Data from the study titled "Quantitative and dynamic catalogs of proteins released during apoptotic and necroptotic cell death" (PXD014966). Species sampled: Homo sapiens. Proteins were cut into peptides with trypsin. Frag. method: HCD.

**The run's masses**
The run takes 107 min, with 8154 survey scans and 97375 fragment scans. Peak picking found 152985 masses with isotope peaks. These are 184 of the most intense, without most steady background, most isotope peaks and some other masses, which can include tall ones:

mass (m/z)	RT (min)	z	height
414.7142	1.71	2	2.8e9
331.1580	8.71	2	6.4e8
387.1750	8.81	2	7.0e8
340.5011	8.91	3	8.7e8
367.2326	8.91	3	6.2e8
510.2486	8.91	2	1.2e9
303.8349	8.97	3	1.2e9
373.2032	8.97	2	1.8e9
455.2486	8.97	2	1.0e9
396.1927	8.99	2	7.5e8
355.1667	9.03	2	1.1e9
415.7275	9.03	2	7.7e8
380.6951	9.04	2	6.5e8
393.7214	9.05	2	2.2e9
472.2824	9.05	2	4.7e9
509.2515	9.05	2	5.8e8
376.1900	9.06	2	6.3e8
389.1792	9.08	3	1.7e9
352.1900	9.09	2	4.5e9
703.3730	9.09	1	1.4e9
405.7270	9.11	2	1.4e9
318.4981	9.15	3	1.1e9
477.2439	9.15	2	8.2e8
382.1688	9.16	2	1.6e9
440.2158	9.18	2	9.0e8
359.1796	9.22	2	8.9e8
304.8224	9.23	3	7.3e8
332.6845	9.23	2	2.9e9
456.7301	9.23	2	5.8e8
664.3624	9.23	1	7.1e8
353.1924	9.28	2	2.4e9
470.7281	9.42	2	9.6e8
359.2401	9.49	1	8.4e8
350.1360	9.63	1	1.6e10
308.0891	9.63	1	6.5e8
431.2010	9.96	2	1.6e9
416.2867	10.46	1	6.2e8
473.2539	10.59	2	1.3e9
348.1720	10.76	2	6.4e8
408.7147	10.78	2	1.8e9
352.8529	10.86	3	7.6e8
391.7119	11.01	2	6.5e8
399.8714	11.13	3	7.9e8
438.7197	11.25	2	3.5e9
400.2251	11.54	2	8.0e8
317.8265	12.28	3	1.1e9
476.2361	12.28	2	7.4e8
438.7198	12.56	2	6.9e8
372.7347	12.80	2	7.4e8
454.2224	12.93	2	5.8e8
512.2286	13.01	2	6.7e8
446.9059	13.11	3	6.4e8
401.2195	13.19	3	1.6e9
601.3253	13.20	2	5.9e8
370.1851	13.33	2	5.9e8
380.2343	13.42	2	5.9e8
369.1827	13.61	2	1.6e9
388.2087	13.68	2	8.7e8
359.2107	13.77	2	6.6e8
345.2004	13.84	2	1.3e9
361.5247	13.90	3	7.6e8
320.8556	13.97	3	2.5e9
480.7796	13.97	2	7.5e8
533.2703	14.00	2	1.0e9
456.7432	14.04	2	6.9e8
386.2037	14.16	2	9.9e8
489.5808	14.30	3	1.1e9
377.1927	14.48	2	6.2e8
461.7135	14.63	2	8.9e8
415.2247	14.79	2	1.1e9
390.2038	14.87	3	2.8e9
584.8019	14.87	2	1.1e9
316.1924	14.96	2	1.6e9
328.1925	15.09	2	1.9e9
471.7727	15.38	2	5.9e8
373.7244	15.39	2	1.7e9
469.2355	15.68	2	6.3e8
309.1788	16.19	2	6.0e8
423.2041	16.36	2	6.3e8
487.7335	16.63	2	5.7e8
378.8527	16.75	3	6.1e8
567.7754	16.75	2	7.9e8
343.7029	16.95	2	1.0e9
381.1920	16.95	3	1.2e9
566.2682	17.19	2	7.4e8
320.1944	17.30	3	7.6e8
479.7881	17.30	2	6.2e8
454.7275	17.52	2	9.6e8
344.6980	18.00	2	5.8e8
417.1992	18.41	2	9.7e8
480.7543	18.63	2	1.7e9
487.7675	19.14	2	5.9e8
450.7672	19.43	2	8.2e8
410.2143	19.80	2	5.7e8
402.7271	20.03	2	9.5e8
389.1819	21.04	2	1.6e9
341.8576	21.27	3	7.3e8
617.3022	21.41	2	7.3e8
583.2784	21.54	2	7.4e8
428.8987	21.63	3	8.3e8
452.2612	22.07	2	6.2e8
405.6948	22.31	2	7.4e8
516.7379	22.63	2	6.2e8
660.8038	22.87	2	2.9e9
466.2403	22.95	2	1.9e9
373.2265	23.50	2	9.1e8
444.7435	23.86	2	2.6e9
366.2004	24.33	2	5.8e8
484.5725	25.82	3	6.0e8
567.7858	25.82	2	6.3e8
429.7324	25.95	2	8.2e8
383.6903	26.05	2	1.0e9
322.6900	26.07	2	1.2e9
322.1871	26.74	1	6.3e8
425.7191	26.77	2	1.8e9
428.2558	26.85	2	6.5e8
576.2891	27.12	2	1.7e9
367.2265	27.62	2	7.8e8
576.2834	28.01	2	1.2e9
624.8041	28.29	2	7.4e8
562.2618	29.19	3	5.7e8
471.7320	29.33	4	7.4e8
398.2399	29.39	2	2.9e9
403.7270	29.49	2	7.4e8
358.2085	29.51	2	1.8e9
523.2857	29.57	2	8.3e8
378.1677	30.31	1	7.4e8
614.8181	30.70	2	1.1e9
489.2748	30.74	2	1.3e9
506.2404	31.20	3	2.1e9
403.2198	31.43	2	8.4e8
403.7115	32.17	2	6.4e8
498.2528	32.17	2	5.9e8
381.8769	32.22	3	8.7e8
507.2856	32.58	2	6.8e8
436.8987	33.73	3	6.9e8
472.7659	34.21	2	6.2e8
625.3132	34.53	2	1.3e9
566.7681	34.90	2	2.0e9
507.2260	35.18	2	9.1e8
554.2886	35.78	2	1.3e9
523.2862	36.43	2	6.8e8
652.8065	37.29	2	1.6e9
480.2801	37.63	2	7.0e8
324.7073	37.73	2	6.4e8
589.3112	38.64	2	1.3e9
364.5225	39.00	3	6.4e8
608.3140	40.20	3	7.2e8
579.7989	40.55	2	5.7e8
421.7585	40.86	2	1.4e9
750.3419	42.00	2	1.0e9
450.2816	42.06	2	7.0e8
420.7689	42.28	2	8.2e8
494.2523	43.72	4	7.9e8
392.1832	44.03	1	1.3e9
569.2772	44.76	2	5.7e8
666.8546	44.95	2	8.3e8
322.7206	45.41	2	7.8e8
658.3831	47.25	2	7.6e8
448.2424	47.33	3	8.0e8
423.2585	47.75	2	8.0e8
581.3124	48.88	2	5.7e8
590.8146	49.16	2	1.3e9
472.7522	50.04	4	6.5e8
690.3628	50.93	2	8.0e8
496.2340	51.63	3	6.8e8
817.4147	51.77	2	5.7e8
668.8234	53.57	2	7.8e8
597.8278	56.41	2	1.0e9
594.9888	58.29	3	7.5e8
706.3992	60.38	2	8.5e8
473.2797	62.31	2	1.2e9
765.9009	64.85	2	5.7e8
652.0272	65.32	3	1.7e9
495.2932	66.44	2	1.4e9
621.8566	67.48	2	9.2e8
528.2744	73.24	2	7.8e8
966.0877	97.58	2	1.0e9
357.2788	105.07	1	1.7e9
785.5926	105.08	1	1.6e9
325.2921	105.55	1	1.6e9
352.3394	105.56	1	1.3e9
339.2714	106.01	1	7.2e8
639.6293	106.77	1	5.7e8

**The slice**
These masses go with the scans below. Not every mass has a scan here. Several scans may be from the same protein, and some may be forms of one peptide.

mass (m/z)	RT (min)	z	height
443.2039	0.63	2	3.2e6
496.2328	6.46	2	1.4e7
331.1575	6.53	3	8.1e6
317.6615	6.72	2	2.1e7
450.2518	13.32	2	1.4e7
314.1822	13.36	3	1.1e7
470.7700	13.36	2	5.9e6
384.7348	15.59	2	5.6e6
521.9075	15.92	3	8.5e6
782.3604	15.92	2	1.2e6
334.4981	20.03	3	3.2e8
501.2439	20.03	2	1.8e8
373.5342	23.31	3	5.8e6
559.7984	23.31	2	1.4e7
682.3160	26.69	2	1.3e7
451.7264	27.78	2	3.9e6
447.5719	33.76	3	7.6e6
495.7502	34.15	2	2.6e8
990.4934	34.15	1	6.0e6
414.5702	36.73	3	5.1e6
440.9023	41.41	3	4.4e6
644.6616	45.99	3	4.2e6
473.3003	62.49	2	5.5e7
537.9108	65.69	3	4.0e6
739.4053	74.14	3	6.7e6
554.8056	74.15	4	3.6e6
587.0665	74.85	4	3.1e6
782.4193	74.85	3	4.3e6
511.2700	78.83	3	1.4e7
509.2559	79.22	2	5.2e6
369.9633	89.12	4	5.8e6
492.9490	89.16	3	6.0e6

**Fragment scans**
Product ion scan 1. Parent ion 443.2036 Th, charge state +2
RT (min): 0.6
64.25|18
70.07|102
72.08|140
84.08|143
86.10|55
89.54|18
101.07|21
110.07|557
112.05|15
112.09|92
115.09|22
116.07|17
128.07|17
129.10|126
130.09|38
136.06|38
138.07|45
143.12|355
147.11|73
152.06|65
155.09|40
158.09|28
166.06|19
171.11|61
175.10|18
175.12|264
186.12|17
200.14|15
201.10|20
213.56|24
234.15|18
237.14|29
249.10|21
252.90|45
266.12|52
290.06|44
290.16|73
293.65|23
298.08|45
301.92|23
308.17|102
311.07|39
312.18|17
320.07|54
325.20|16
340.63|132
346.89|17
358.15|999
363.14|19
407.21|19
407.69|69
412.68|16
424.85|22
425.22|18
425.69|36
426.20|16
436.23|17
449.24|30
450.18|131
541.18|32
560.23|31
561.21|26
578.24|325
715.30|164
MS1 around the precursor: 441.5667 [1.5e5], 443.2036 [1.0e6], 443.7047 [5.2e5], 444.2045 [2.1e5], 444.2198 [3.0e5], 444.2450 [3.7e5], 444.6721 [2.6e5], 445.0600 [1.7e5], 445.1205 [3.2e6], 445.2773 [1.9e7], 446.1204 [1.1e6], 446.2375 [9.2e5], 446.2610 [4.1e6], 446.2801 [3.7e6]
ID: AVHQC(cam)DR (high, 99%)
Fragment annotation: {"175.12": "y1", "450.18": "y3", "578.24": "y4", "715.30": "y5", "358.15": "y5^2", "407.69": "y6^2", "171.11": "b2", "308.17": "b3", "436.23": "b4", "158.09": "y1-NH3", "560.23": "y4-H2O", "561.21": "y4-NH3", "290.16": "b3-H2O", "143.12": "a2", "237.14": "int. VH", "266.12": "int. HQ", "541.18": "int. HQC(cam)D", "72.08": "imm. V", "101.07": "imm. Q", "110.07": "imm. H", "112.09": "imm. R-NH3"}

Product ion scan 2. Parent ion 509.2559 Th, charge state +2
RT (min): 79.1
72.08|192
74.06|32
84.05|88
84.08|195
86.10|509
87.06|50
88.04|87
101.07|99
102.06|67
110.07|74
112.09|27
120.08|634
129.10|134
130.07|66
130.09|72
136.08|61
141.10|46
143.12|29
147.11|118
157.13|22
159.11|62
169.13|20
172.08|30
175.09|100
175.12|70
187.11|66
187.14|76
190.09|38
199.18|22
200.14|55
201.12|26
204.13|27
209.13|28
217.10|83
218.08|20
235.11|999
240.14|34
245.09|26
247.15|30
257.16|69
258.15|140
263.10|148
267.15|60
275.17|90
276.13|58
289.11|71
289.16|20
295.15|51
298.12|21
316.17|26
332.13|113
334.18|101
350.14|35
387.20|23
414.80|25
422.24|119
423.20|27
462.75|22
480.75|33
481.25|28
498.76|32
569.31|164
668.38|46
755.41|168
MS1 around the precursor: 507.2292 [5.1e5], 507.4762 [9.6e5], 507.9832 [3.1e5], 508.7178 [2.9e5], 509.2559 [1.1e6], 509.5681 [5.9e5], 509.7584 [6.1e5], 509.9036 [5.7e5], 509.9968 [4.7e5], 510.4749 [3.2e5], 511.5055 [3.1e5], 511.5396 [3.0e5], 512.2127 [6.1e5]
ID: DFSVFFQK (high, 99%)
Fragment annotation: {"147.11": "y1", "275.17": "y2", "422.24": "y3", "569.31": "y4", "668.38": "y5", "755.41": "y6", "263.10": "b2", "350.14": "b3", "129.10": "y1-H2O", "130.09": "y1-NH3", "257.16": "y2-H2O", "258.15": "y2-NH3", "245.09": "b2-H2O", "332.13": "b3-H2O", "88.04": "a1", "235.11": "a2", "159.11": "int. SV-CO", "187.11": "int. SV", "247.15": "int. VF", "267.15": "int. FF-CO", "276.13": "int. FQ", "295.15": "int. FF", "316.17": "int. FSV-H2O", "334.18": "int. FSV", "481.25": "int. FSVF", "72.08": "imm. V", "84.05": "imm. Q-NH3", "84.08": "imm. K-NH3", "101.07": "imm. Q", "120.08": "imm. F"}

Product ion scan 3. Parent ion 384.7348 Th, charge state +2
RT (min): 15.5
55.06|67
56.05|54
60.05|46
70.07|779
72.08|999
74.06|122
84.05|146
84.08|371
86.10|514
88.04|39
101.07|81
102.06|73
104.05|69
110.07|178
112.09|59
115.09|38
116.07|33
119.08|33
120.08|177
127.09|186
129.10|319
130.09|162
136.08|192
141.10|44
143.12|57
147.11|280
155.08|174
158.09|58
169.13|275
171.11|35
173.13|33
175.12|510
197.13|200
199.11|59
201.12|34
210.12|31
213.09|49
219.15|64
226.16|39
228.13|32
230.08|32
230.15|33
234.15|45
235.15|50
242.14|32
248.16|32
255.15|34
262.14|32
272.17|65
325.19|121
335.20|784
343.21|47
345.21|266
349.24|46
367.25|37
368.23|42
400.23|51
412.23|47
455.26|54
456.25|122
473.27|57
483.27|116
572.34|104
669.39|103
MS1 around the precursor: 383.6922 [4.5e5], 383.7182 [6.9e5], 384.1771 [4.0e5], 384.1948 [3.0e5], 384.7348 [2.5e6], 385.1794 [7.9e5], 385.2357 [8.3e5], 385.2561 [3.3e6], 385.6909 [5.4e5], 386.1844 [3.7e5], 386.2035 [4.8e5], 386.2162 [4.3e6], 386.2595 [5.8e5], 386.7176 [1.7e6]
ID: VPVQPTK (high, 99%)
Fragment annotation: {"147.11": "y1", "248.16": "y2", "345.21": "y3", "473.27": "y4", "572.34": "y5", "669.39": "y6", "335.20": "y6^2", "197.13": "b2", "129.10": "y1-H2O", "130.09": "y1-NH3", "230.15": "y2-H2O", "455.26": "y4-H2O", "456.25": "y4-NH3", "228.13": "y4-H2O^2", "169.13": "a2", "171.11": "int. PT-CO", "199.11": "int. PT", "325.19": "int. PVQ", "70.07": "imm. P", "72.08": "imm. V", "74.06": "imm. T", "84.05": "imm. Q-NH3", "84.08": "imm. K-NH3", "101.07": "imm. Q"}

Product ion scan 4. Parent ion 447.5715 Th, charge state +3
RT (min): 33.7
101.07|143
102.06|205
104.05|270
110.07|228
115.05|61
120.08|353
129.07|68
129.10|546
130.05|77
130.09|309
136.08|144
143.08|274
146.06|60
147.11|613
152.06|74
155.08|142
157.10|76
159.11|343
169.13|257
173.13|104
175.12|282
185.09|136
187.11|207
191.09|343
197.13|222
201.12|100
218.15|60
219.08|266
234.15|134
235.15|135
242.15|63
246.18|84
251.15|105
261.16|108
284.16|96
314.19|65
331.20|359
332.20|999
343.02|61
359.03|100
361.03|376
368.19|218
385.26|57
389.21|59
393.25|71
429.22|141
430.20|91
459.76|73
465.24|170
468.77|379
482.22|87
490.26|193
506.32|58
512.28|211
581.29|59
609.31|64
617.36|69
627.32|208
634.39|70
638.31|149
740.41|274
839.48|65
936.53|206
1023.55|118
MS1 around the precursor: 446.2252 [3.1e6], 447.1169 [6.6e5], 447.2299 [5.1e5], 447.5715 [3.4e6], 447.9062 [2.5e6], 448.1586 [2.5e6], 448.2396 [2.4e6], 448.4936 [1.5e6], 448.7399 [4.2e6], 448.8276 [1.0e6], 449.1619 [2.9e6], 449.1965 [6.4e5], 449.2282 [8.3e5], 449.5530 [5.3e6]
ID: VSMSPVLHTQNK (high, 99%)
Fragment annotation: {"147.11": "y1", "261.16": "y2", "389.21": "y3", "490.26": "y4", "627.32": "y5", "740.41": "y6", "839.48": "y7", "936.53": "y8", "468.77": "y8^2", "512.28": "y9^2", "187.11": "b2", "129.10": "y1-H2O", "130.09": "y1-NH3", "609.31": "y5-H2O", "459.76": "y8-H2O^2", "159.11": "a2", "284.16": "int. SPV", "101.07": "imm. Q", "104.05": "imm. M", "110.07": "imm. H"}

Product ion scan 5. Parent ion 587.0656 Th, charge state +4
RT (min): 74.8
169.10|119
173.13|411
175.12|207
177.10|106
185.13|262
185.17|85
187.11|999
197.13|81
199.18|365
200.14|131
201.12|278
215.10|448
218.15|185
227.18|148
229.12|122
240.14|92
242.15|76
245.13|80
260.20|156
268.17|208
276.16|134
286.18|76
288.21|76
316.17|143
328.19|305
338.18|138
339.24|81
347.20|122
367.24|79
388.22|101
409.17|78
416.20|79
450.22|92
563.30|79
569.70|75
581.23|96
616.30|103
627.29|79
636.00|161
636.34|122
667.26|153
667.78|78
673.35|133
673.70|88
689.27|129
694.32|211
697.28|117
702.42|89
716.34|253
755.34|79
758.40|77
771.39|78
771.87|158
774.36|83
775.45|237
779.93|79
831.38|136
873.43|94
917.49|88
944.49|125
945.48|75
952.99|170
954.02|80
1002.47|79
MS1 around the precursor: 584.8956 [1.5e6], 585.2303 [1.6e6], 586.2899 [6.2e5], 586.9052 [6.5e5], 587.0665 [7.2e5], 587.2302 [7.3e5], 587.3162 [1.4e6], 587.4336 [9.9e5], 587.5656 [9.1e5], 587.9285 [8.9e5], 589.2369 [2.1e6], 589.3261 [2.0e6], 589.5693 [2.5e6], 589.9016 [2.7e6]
ID: DVIIADC(cam)GKIEVEKPFAIAKE (fairly high, 90%)
Fragment annotation: {"276.16": "y2", "347.20": "y3", "775.45": "y7", "388.22": "y7^2", "779.93": "y14^2", "917.49": "y16^2", "952.99": "y17^2", "673.35": "y18^3", "215.10": "b2", "328.19": "b3", "758.40": "y7-NH3", "944.49": "y17-NH3^2", "187.11": "a2", "316.17": "int. PFA"}

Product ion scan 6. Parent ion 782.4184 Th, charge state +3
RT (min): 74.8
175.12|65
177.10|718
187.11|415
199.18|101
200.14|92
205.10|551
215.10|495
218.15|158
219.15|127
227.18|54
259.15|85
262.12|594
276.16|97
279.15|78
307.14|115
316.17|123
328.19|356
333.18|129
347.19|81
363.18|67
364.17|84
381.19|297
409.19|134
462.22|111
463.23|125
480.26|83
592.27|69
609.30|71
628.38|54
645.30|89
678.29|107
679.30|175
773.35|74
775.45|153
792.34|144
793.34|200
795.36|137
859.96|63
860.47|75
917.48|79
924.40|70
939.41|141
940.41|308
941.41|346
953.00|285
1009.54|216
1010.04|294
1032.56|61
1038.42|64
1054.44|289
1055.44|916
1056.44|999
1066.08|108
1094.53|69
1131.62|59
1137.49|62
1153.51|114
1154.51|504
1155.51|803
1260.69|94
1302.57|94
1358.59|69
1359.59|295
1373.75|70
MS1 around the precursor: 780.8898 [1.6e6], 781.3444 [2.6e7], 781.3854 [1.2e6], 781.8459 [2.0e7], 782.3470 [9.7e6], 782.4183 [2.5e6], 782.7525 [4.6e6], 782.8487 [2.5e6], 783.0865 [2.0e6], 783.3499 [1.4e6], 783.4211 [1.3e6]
Same neutral mass as scan 5, at another charge and at about the same time. Shared peaks include scan 5's b2, b3, y2, y3, y7, y16^2 and y17^2.
ID: DVIIADC(cam)GKIEVEKPFAIAKE (high, 99%)
Fragment annotation: {"276.16": "y2", "347.19": "y3", "775.45": "y7", "1032.56": "y9", "1260.69": "y11", "859.96": "y15^2", "917.48": "y16^2", "953.00": "y17^2", "1009.54": "y18^2", "1066.08": "y19^2", "215.10": "b2", "328.19": "b3", "187.11": "a2", "1010.04": "y18^2 M+1"}
Probably co-isolated: GFGFVDFNSEEDAK, 2+, precursor 781.34. Ions: b2 205.10, y2 218.15, b3 262.12, y3 333.18, b4 409.19, y4 462.22, y7 792.34, y8 939.41, y9 1054.44, y10 1153.51

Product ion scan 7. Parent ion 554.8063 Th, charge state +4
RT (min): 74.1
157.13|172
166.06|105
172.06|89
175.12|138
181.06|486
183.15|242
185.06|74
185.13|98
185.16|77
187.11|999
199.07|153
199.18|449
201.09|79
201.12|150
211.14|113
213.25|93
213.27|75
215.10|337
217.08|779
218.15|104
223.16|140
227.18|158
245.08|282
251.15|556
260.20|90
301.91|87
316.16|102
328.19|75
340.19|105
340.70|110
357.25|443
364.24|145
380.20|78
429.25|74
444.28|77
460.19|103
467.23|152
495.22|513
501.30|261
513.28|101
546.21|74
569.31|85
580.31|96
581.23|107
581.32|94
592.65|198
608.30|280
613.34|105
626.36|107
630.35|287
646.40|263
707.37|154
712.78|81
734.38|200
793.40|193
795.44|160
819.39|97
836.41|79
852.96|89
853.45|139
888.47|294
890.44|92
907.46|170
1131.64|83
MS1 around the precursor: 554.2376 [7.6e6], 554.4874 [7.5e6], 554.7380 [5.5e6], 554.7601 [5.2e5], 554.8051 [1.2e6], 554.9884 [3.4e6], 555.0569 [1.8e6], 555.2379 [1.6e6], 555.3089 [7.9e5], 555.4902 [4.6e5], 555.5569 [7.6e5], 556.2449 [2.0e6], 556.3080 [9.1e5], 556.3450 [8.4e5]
Relative to scan 5, this peptide measures about 129.04 Da lighter. Shared peaks include scan 5's b2 and b3. Shifted by that mass, divided by the ion's charge: scan 5's y7 to 646.40 (y6 here), y16^2 to 852.96 (y15^2 here), y17^2 to 888.47 (y16^2 here), y18^3 to 630.35 (y17^3 here).
ID: DVIIADC(cam)GKIEVEKPFAIAK (fairly high, 90%)
Fragment annotation: {"218.15": "y2", "646.40": "y6", "1131.64": "y10", "795.44": "y14^2", "852.96": "y15^2", "888.47": "y16^2", "592.65": "y16^3", "630.35": "y17^3", "215.10": "b2", "328.19": "b3", "201.12": "y2-NH3", "187.11": "a2", "316.16": "int. PFA", "429.25": "int. PFAI", "460.19": "int. IADC(cam)"}

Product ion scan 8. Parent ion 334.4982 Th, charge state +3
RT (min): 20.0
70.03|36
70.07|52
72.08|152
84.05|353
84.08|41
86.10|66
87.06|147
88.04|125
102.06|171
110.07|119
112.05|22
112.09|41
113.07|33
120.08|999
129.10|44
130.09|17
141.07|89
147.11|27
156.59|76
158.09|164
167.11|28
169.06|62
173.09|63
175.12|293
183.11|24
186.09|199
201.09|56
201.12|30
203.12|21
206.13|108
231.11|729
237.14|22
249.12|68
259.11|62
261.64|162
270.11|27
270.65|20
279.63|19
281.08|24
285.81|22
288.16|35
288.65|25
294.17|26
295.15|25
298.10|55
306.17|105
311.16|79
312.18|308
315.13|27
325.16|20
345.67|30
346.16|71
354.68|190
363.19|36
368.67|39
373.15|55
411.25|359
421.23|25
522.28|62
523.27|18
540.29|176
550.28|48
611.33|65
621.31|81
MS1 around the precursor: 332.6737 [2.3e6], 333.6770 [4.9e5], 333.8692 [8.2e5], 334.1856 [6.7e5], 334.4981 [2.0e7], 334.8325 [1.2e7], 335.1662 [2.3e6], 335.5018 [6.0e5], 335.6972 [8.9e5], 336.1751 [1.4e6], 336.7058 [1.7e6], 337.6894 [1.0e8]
ID: EFNAEVHR (high, 99%)
Fragment annotation: {"175.12": "y1", "312.18": "y2", "156.59": "y2^2", "411.25": "y3", "206.13": "y3^2", "540.29": "y4", "270.65": "y4^2", "611.33": "y5", "306.17": "y5^2", "363.19": "y6^2", "158.09": "y1-NH3", "294.17": "y2-H2O", "295.15": "y2-NH3", "522.28": "y4-H2O", "261.64": "y4-H2O^2", "354.68": "y6-NH3^2", "259.11": "b2-H2O", "373.15": "b3-H2O", "102.06": "a1", "249.12": "a2", "173.09": "int. AE-CO", "201.09": "int. AE", "237.14": "int. VH", "315.13": "int. NAE", "72.08": "imm. V", "84.05": "imm. E-H2O", "87.06": "imm. N", "110.07": "imm. H", "112.09": "imm. R-NH3", "120.08": "imm. F"}

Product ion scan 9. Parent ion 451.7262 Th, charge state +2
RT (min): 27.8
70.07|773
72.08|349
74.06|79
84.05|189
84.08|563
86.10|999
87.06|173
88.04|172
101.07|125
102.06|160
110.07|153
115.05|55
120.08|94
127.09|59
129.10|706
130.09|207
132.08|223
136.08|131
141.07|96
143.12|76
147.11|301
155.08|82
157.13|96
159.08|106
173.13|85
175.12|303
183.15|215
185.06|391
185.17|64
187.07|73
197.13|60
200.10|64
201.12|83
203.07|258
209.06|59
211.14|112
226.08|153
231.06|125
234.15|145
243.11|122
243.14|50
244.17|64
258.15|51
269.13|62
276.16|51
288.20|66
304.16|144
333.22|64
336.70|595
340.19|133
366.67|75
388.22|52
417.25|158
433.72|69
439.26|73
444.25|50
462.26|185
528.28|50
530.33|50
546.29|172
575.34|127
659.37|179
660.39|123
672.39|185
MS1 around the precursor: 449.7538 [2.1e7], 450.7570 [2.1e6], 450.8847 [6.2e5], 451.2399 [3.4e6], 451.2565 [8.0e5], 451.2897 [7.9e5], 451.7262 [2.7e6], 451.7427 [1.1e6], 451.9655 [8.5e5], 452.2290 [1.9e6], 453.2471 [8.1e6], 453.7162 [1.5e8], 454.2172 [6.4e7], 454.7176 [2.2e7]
ID: DDPIEVSK (high, 99%)
Fragment annotation: {"147.11": "y1", "234.15": "y2", "333.22": "y3", "462.26": "y4", "575.34": "y5", "672.39": "y6", "336.70": "y6^2", "231.06": "b2", "129.10": "y1-H2O", "130.09": "y1-NH3", "444.25": "y4-H2O", "88.04": "a1", "203.07": "a2", "183.15": "int. PI-CO", "211.14": "int. PI", "243.14": "int. IE", "340.19": "int. PIE", "439.26": "int. PIEV", "70.07": "imm. P", "72.08": "imm. V", "84.05": "imm. E-H2O", "84.08": "imm. K-NH3", "86.10": "imm. L/I", "102.06": "imm. E"}

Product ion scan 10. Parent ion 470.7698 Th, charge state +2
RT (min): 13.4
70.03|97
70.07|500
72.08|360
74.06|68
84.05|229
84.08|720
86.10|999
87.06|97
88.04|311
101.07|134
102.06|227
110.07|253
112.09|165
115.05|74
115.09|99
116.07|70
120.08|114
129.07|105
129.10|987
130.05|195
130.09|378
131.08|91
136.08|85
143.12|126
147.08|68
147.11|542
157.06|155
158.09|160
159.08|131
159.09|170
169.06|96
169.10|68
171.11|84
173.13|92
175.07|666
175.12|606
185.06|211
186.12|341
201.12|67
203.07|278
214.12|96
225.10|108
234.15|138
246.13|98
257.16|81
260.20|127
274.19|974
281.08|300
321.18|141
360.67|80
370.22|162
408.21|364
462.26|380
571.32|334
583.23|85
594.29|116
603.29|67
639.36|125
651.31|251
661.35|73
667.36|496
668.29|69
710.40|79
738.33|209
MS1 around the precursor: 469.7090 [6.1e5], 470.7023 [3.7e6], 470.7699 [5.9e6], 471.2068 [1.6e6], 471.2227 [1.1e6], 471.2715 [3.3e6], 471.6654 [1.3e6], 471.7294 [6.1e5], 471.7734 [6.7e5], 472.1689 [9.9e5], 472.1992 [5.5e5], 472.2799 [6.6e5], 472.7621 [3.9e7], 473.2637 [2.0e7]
ID: NVRPAEVR (fairly high, 95%)
Fragment annotation: {"175.12": "y1", "274.19": "y2", "571.32": "y5", "214.12": "b2", "370.22": "b3", "667.36": "b6", "158.09": "y1-NH3", "257.16": "y2-NH3", "710.40": "y6-NH3", "87.06": "a1", "186.12": "a2", "639.36": "a6", "462.26": "parent-NH3^2", "70.07": "imm. P", "72.08": "imm. V", "84.05": "imm. E-H2O", "102.06": "imm. E", "112.09": "imm. R-NH3"}

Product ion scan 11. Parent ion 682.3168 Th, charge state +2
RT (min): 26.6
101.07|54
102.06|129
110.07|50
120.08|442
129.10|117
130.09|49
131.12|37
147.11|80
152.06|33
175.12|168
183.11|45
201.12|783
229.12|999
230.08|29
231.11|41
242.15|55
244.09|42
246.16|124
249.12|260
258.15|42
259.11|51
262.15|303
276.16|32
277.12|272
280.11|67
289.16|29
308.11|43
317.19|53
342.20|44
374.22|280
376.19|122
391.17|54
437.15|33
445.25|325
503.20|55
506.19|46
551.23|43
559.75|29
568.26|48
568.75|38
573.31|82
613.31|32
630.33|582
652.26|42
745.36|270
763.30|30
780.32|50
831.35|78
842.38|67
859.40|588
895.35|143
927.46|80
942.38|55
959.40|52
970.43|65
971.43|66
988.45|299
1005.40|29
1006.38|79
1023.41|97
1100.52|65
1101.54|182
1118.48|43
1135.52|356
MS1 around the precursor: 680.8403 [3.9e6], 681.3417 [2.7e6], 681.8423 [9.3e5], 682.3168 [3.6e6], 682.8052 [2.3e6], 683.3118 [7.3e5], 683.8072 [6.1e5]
ID: VEFENDGQAGAAR (high, 99%)
Fragment annotation: {"175.12": "y1", "246.16": "y2", "317.19": "y3", "374.22": "y4", "445.25": "y5", "573.31": "y6", "630.33": "y7", "745.36": "y8", "859.40": "y9", "988.45": "y10", "1135.52": "y11", "568.26": "y11^2", "229.12": "b2", "376.19": "b3", "1118.48": "b11", "613.31": "y7-NH3", "842.38": "y9-NH3", "970.43": "y10-H2O", "559.75": "y11-NH3^2", "201.12": "a2", "230.08": "int. ND", "244.09": "int. EN", "249.12": "int. EF-CO", "259.11": "int. EF-H2O", "277.12": "int. EF", "101.07": "imm. Q", "102.06": "imm. E", "120.08": "imm. F", "971.43": "y10-H2O M+1"}

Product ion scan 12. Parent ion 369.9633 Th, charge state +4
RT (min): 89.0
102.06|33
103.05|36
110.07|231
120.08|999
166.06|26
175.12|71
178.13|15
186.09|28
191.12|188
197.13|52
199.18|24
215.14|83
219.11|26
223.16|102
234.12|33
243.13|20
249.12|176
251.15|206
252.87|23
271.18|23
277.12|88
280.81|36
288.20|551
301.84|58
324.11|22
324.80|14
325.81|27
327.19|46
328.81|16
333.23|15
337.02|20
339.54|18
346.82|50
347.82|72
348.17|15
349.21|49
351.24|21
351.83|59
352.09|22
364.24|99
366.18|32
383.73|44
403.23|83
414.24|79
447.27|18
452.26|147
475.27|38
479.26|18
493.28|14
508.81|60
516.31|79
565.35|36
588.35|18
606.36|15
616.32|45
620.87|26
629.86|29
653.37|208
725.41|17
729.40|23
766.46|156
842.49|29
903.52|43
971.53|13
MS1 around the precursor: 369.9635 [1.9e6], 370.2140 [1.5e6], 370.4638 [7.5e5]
ID: AFELLHLHLDLR (high, 99%)
Fragment annotation: {"175.12": "y1", "288.20": "y2", "403.23": "y3", "516.31": "y4", "653.37": "y5", "327.19": "y5^2", "766.46": "y6", "383.73": "y6^2", "903.52": "y7", "452.26": "y7^2", "301.84": "y7^3", "508.81": "y8^2", "339.54": "y8^3", "565.35": "y9^2", "629.86": "y10^2", "219.11": "b2", "271.18": "y2-NH3", "620.87": "y10-H2O^2", "191.12": "a2", "215.14": "int. EL-CO", "223.16": "int. LH-CO", "243.13": "int. EL", "249.12": "int. FE-CO", "251.15": "int. LH", "277.12": "int. FE", "364.24": "int. LLH", "366.18": "int. HLD", "479.26": "int. LHLD", "493.28": "int. ELLH", "102.06": "imm. E", "110.07": "imm. H", "120.08": "imm. F"}

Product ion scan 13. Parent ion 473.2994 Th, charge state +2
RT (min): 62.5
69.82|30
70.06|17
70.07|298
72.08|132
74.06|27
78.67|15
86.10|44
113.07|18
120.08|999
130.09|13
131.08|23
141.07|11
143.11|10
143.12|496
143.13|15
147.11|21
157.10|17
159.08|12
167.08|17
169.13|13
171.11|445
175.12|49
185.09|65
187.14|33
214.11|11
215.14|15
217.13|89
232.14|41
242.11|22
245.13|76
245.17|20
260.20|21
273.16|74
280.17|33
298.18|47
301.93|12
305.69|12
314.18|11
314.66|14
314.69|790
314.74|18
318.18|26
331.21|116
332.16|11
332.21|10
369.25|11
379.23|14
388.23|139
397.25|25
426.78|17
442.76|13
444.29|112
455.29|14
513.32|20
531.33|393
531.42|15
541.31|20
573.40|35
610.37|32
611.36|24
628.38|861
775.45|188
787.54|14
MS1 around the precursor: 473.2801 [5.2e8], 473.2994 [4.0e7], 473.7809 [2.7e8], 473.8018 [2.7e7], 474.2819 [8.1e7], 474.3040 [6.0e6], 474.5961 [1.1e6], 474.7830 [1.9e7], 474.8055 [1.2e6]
ID: unidentified

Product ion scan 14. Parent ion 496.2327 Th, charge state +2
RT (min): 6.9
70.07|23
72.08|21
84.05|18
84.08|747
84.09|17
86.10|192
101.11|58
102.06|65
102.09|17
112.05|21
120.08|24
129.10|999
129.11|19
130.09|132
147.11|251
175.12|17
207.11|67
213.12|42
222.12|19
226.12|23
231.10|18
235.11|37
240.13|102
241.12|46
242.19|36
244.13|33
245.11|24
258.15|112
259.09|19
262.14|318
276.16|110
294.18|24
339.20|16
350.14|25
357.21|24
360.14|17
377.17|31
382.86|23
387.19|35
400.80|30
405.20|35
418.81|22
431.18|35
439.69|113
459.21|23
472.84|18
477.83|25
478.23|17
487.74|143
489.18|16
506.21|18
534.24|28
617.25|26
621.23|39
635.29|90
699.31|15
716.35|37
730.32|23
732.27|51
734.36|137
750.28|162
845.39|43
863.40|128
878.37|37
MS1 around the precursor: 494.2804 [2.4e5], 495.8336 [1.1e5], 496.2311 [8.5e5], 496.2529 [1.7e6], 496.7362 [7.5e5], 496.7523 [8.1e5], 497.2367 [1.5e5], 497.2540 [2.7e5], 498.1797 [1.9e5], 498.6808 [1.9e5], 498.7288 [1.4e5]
ID: IKEDEDDK (high, 99%)
Fragment annotation: {"147.11": "y1", "262.14": "y2", "377.17": "y3", "506.21": "y4", "621.23": "y5", "750.28": "y6", "878.37": "y7", "439.69": "y7^2", "242.19": "b2", "730.32": "b6", "129.10": "y1-H2O", "130.09": "y1-NH3", "244.13": "y2-H2O", "245.11": "y2-NH3", "360.14": "y3-NH3", "489.18": "y4-NH3", "732.27": "y6-H2O", "431.18": "y7-NH3^2", "84.05": "imm. E-H2O", "84.08": "imm. K-NH3", "86.10": "imm. L/I", "101.11": "imm. K", "102.06": "imm. E"}
Probably co-isolated: KEVTEEEK, 2+, precursor 496.25. Ions: b2 258.15, y2 276.16, b3 357.21, y3 405.20, y4 534.24, y5 635.29, b6 716.35, y6 734.36, b7 845.39, y7 863.40

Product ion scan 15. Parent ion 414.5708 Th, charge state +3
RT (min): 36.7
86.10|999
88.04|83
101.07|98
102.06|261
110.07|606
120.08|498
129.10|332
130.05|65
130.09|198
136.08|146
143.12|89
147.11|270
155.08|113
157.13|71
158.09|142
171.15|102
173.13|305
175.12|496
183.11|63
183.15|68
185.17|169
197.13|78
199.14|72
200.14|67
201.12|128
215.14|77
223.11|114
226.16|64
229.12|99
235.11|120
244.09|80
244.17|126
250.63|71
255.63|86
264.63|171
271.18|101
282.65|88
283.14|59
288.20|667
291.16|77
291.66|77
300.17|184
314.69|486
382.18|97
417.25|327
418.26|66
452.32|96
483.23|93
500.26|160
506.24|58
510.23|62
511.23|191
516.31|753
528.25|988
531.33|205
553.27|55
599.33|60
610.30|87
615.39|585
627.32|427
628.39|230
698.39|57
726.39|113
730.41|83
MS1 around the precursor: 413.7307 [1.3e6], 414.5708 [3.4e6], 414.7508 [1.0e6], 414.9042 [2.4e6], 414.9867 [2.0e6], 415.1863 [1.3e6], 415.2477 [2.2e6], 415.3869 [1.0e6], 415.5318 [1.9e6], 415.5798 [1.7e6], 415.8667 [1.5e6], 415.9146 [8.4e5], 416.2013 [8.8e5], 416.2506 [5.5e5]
ID: QRNEVVVELR (high, 99%)
Fragment annotation: {"175.12": "y1", "288.20": "y2", "417.25": "y3", "516.31": "y4", "615.39": "y5", "528.25": "b4", "264.63": "b4^2", "627.32": "b5", "726.39": "b6", "158.09": "y1-NH3", "271.18": "y2-NH3", "382.18": "b3-NH3", "511.23": "b4-NH3", "255.63": "b4-H2O^2", "610.30": "b5-NH3", "101.07": "a1", "500.26": "a4", "599.33": "a5", "698.39": "a6", "171.15": "int. VV-CO", "199.14": "int. VV", "201.12": "int. EV-CO", "229.12": "int. EV", "244.09": "int. NE", "86.10": "imm. L/I", "102.06": "imm. E"}

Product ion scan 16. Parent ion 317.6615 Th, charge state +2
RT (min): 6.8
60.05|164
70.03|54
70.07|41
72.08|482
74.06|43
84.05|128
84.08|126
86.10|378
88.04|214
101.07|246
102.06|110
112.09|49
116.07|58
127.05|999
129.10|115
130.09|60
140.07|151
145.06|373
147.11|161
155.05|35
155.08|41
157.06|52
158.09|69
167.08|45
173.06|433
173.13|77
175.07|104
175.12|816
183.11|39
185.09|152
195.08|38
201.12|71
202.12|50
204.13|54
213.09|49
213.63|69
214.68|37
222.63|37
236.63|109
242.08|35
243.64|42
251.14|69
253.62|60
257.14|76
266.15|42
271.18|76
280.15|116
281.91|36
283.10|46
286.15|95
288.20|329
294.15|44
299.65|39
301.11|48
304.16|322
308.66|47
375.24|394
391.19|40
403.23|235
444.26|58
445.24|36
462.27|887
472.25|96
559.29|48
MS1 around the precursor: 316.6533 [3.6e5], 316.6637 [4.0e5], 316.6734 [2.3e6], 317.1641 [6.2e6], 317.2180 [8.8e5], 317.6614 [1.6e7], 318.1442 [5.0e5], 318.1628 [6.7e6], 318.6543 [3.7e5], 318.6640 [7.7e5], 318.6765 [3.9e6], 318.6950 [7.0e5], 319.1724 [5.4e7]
ID: no confident match

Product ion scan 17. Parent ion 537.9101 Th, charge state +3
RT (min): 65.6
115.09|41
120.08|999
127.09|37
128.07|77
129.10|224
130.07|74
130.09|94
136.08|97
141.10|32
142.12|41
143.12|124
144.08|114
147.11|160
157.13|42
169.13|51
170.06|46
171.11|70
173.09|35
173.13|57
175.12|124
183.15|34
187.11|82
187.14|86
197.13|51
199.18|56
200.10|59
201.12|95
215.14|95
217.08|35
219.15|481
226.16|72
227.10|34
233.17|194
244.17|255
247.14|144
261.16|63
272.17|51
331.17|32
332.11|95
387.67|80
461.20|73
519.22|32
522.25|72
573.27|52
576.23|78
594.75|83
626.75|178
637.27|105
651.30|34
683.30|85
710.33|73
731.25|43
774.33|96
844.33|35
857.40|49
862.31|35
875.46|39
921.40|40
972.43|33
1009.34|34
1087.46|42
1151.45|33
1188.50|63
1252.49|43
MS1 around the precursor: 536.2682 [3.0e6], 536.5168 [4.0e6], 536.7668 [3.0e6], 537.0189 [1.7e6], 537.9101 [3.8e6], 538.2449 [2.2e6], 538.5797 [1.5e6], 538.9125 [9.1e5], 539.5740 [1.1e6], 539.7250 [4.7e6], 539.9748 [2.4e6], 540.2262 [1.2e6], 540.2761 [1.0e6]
ID: VFITDDFHDM(ox)MPK (low, 55%) / VFITDDFHDMM(ox)PK (low, 40%)
These differ only in where the modification sits.
Fragment annotation (best match): {"147.11": "y1", "244.17": "y2", "522.25": "y4", "637.27": "y5", "774.33": "y6", "387.67": "y6^2", "921.40": "y7", "461.20": "y7^2", "1151.45": "y9", "576.23": "y9^2", "1252.49": "y10", "626.75": "y10^2", "683.30": "y11^2", "247.14": "b2", "129.10": "y1-H2O", "130.09": "y1-NH3", "226.16": "y2-H2O", "573.27": "y5-CH4SO", "710.33": "y6-CH4SO", "857.40": "y7-CH4SO", "972.43": "y8-CH4SO", "1087.46": "y9-CH4SO", "1188.50": "y10-CH4SO", "594.75": "y10-CH4SO^2", "651.30": "y11-CH4SO^2", "219.15": "a2", "187.14": "int. IT-CO", "197.13": "int. IT-H2O", "215.14": "int. IT", "217.08": "int. TD", "233.17": "int. FI-CO", "261.16": "int. FI", "332.11": "int. TDD", "120.08": "imm. F"}

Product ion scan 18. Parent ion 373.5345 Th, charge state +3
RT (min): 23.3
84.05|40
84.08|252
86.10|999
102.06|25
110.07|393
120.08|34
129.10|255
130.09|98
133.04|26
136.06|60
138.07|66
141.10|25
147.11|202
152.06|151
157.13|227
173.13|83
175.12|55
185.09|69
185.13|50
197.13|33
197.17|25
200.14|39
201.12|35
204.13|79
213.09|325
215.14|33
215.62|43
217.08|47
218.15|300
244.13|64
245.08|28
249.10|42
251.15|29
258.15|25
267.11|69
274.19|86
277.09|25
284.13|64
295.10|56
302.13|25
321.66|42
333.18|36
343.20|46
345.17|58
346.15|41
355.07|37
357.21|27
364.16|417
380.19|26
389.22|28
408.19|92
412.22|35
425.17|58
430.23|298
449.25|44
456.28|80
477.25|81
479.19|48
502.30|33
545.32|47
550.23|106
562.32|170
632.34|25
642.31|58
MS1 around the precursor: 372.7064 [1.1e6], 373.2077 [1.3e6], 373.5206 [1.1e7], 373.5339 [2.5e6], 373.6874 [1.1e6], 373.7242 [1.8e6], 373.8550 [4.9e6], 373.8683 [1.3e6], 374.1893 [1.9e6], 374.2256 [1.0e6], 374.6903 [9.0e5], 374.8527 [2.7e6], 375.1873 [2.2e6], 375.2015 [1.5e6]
ID: KDVIIADC(cam)GK (high, 99%)
Fragment annotation: {"147.11": "y1", "204.13": "y2", "364.16": "y3", "479.19": "y4", "550.23": "y5", "244.13": "b2", "343.20": "b3", "456.28": "b4", "129.10": "y1-H2O", "130.09": "y1-NH3", "267.11": "y5-NH3^2", "380.19": "y7-NH3^2", "84.08": "imm. K-NH3", "86.10": "imm. L/I", "133.04": "imm. C(cam)"}

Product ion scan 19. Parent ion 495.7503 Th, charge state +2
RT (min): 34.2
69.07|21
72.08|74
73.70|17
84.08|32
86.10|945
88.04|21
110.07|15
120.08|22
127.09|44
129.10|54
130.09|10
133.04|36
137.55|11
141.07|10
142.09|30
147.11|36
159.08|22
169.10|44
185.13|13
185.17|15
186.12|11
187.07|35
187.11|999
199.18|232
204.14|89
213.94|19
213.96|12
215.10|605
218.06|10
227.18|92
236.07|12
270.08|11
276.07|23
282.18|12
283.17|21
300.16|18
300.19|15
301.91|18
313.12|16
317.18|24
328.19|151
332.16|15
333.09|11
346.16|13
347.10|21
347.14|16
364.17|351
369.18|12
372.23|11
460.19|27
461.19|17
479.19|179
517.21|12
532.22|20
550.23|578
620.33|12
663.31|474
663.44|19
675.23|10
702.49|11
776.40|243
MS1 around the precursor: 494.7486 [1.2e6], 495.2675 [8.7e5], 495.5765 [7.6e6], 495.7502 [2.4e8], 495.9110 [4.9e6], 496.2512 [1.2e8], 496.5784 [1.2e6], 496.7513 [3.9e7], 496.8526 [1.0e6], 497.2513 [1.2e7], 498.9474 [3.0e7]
Compared with scan 18, the neutral mass is about 128.10 Da lighter. Recurring here: that scan's y1, y2, y3, y4 and y5. Shifted by that mass: that scan's b3 to 215.10 (b2 here), b4 to 328.19 (b3 here).
ID: DVIIADC(cam)GK (high, 99%)
Fragment annotation: {"147.11": "y1", "204.14": "y2", "364.17": "y3", "479.19": "y4", "550.23": "y5", "663.31": "y6", "332.16": "y6^2", "776.40": "y7", "215.10": "b2", "328.19": "b3", "129.10": "y1-H2O", "130.09": "y1-NH3", "186.12": "y2-H2O", "346.16": "y3-H2O", "461.19": "y4-H2O", "532.22": "y5-H2O", "88.04": "a1", "187.11": "a2", "300.19": "a3", "159.08": "int. AD-CO", "185.13": "int. IA", "187.07": "int. AD", "199.18": "int. II-CO", "218.06": "int. C(cam)G", "227.18": "int. II", "276.07": "int. DC(cam)", "300.16": "int. IAD", "333.09": "int. DC(cam)G", "347.10": "int. ADC(cam)", "460.19": "int. IADC(cam)", "72.08": "imm. V", "84.08": "imm. K-NH3", "86.10": "imm. L/I", "133.04": "imm. C(cam)"}

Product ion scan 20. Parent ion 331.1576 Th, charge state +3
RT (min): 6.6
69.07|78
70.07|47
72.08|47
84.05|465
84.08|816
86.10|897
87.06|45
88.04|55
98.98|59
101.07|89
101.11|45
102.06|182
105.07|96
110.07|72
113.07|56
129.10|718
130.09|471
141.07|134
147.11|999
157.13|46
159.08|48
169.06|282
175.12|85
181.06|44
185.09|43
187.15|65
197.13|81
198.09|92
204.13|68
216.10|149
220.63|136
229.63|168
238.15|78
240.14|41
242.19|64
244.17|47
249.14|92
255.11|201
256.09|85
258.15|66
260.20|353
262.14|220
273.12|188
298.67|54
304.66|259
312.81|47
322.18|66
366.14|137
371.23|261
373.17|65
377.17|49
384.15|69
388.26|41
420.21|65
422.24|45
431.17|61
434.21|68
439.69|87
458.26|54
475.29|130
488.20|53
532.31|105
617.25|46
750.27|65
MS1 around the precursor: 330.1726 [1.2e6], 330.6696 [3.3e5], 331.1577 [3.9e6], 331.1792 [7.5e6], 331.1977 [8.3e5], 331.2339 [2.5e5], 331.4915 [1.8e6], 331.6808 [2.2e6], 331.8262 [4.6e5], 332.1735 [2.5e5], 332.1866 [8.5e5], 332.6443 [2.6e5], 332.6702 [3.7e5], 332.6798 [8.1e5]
The same neutral mass as scan 14, at another charge and at about the same time. Recurring here: that scan's b2, y1, y2, y3, y6 and y7^2.
ID: IKEDEDDK (high, 99%)
Fragment annotation: {"147.11": "y1", "262.14": "y2", "377.17": "y3", "750.27": "y6", "439.69": "y7^2", "242.19": "b2", "371.23": "b3", "129.10": "y1-H2O", "130.09": "y1-NH3", "488.20": "y4-H2O", "431.17": "y7-NH3^2", "373.17": "int. KED", "84.05": "imm. E-H2O", "84.08": "imm. K-NH3", "86.10": "imm. L/I", "88.04": "imm. D", "101.11": "imm. K", "102.06": "imm. E"}

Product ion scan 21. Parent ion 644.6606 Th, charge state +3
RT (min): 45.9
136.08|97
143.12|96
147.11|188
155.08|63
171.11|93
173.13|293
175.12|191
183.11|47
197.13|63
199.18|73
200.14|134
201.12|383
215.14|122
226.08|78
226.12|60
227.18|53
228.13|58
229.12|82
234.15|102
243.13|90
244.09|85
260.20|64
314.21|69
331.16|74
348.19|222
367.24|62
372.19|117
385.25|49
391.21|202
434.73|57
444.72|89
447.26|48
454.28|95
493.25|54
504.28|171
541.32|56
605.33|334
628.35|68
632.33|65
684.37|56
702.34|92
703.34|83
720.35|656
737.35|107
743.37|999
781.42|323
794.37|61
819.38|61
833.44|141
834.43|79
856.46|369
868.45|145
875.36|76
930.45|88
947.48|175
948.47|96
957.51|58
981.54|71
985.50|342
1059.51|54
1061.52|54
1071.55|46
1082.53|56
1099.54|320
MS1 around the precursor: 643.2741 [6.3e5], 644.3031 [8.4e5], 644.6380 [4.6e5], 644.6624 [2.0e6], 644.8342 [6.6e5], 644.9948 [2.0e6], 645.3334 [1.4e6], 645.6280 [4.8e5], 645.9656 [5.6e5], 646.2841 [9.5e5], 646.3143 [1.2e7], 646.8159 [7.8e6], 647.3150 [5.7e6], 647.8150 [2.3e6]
ID: RPTVSSDLENIDTGVNSK (high, 99%)
Fragment annotation: {"147.11": "y1", "234.15": "y2", "348.19": "y3", "447.26": "y4", "504.28": "y5", "605.33": "y6", "720.35": "y7", "833.44": "y8", "947.48": "y9", "454.28": "b4", "628.35": "b6", "743.37": "b7", "372.19": "b7^2", "856.46": "b8", "985.50": "b9", "493.25": "b9^2", "1099.54": "b10", "331.16": "y3-NH3", "702.34": "y7-H2O", "930.45": "y9-NH3", "957.51": "a9", "1071.55": "a10", "173.13": "int. TV-CO", "183.11": "int. TV-H2O", "200.14": "int. NI-CO", "201.12": "int. TV", "215.14": "int. LE-CO", "226.08": "int. EN-H2O", "228.13": "int. NI", "229.12": "int. DL", "243.13": "int. LE", "244.09": "int. EN"}

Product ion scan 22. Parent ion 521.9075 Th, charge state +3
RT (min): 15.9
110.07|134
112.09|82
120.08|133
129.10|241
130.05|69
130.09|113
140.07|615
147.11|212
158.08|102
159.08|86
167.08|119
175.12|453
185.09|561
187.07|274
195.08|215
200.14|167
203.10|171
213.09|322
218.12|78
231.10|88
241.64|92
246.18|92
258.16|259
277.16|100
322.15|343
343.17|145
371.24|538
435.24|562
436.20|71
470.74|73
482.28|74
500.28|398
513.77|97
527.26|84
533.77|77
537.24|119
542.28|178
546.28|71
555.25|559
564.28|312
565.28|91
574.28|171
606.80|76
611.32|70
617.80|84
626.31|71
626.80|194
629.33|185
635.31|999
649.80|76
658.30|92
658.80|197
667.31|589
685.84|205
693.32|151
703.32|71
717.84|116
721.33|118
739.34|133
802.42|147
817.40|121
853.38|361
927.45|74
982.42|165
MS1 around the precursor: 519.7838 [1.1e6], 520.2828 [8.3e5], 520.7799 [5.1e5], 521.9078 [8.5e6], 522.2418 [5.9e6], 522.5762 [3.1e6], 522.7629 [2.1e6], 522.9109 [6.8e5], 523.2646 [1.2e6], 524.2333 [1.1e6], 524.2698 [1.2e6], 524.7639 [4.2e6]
ID: ETGERPSNEEIM(ox)R (high, 99%)
Fragment annotation: {"175.12": "y1", "322.15": "y2", "435.24": "y3", "218.12": "y3^2", "564.28": "y4", "693.32": "y5", "574.28": "y9^2", "667.31": "y11^2", "717.84": "y12^2", "231.10": "b2", "436.20": "b8^2", "258.16": "y2-CH4SO", "371.24": "y3-CH4SO", "500.28": "y4-CH4SO", "546.28": "y4-H2O", "629.33": "y5-CH4SO", "927.45": "y8-CH4SO", "542.28": "y9-CH4SO^2", "565.28": "y9-H2O^2", "635.31": "y11-CH4SO^2", "658.30": "y11-H2O^2", "658.80": "y11-NH3^2", "685.84": "y12-CH4SO^2", "213.09": "b2-H2O", "555.25": "b5-H2O", "739.34": "b7-H2O", "853.38": "b8-H2O", "982.42": "b9-H2O", "203.10": "a2", "343.17": "int. GER", "112.09": "imm. R-NH3"}

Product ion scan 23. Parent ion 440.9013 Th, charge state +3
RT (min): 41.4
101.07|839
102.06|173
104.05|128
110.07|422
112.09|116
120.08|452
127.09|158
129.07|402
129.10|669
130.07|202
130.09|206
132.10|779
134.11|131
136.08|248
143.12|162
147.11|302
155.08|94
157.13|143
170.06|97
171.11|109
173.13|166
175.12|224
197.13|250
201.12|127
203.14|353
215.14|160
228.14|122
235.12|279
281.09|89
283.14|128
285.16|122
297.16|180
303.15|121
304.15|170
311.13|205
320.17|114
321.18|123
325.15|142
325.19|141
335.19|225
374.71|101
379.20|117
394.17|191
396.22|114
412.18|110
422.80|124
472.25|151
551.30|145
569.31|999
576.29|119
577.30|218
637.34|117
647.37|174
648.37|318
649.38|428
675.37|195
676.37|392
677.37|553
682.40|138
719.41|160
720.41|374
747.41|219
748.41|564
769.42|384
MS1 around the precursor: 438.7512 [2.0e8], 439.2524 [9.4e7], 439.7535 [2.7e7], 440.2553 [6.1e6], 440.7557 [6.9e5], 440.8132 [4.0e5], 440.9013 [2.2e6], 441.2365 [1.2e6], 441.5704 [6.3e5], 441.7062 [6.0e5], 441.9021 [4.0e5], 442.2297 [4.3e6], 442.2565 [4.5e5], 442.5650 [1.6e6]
ID: GAVD(-h2o)GGLSIPHSTK (fairly high, 85%)
Fragment annotation: {"147.11": "y1", "335.19": "y3", "472.25": "y4", "569.31": "y5", "285.16": "y5^2", "682.40": "y6", "769.42": "y7", "129.07": "b2", "228.14": "b3", "325.15": "b4", "129.10": "y1-H2O", "130.09": "y1-NH3", "551.30": "y5-H2O", "101.07": "a2", "297.16": "a4", "311.13": "int. VD(-h2o)GG", "110.07": "imm. H"}

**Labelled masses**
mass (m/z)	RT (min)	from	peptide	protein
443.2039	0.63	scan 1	AVHQC(cam)DR	NUBP2
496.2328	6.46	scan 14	IKEDEDDK	HSP90B1 (or a close relative)
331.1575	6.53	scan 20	IKEDEDDK	HSP90B1 (or a close relative)
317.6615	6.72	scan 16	no label	-
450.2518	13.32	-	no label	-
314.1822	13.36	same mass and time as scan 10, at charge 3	NVRPAEVR	NUP210
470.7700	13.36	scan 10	NVRPAEVR	NUP210
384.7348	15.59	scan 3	VPVQPTK	CCNB2
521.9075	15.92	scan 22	ETGERPSNEEIM(ox)R	LETM1
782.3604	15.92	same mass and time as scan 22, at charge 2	ETGERPSNEEIM(ox)R	LETM1
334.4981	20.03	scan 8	EFNAEVHR	RPL5
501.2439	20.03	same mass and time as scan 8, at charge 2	EFNAEVHR	RPL5
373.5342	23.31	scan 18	KDVIIADC(cam)GK	PPIB
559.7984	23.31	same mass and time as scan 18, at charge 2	KDVIIADC(cam)GK	PPIB
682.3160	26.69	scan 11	VEFENDGQAGAAR	SNRPB2
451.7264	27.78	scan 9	DDPIEVSK	NUP133
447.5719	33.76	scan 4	VSMSPVLHTQNK	NUP210
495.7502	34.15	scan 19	DVIIADC(cam)GK	PPIB
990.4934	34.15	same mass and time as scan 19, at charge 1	DVIIADC(cam)GK	PPIB
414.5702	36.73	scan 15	QRNEVVVELR	KPNA4
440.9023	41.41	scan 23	GAVD(-h2o)GGLSIPHSTK	RPL5
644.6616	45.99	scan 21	RPTVSSDLENIDTGVNSK	CCNB2
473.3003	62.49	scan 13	no label	-
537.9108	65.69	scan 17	VFITDDFHDM(ox)MPK (site uncertain)	HSP90B1
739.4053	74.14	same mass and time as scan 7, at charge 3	DVIIADC(cam)GKIEVEKPFAIAK	PPIB
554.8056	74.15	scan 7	DVIIADC(cam)GKIEVEKPFAIAK	PPIB
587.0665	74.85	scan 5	DVIIADC(cam)GKIEVEKPFAIAKE	PPIB
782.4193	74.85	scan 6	DVIIADC(cam)GKIEVEKPFAIAKE	PPIB
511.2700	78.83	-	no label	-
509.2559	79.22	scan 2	DFSVFFQK	LETM1
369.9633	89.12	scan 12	AFELLHLHLDLR	RNPEP
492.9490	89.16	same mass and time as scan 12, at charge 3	AFELLHLHLDLR	RNPEP

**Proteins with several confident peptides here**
- Scans 2 and 22: 2 peptides of Mitochondrial proton/calcium exchanger protein (LETM1, O95202). These scans cover residues 285-292 and 295-307 of its 739 residues.
- Scans 3 and 21: 2 peptides of G2/mitotic-specific cyclin-B2 (CCNB2, O95067). These scans cover residues 6-23 and 58-64 of its 398 residues.
- Scans 4 and 10: 2 peptides of Nuclear pore membrane glycoprotein 210 (NUP210, Q8TEM1). These scans cover residues 229-236 and 1379-1390 of its 1887 residues.
- Scans 5, 6, 7, 18 and 19: 4 peptides of Peptidyl-prolyl cis-trans isomerase B (PPIB, P23284). These scans cover residues 195-216 of its 216 residues.
- Scans 8 and 23: 2 peptides of Large ribosomal subunit protein uL18 (RPL5, P46777). These scans cover residues 165-178 and 189-196 of its 297 residues.
- Scans 14, 17 and 20: 2 peptides of Endoplasmin (HSP90B1, P14625). These scans cover residues 416-428 and 701-708 of its 803 residues. 1 of the peptides could also come from a close relative.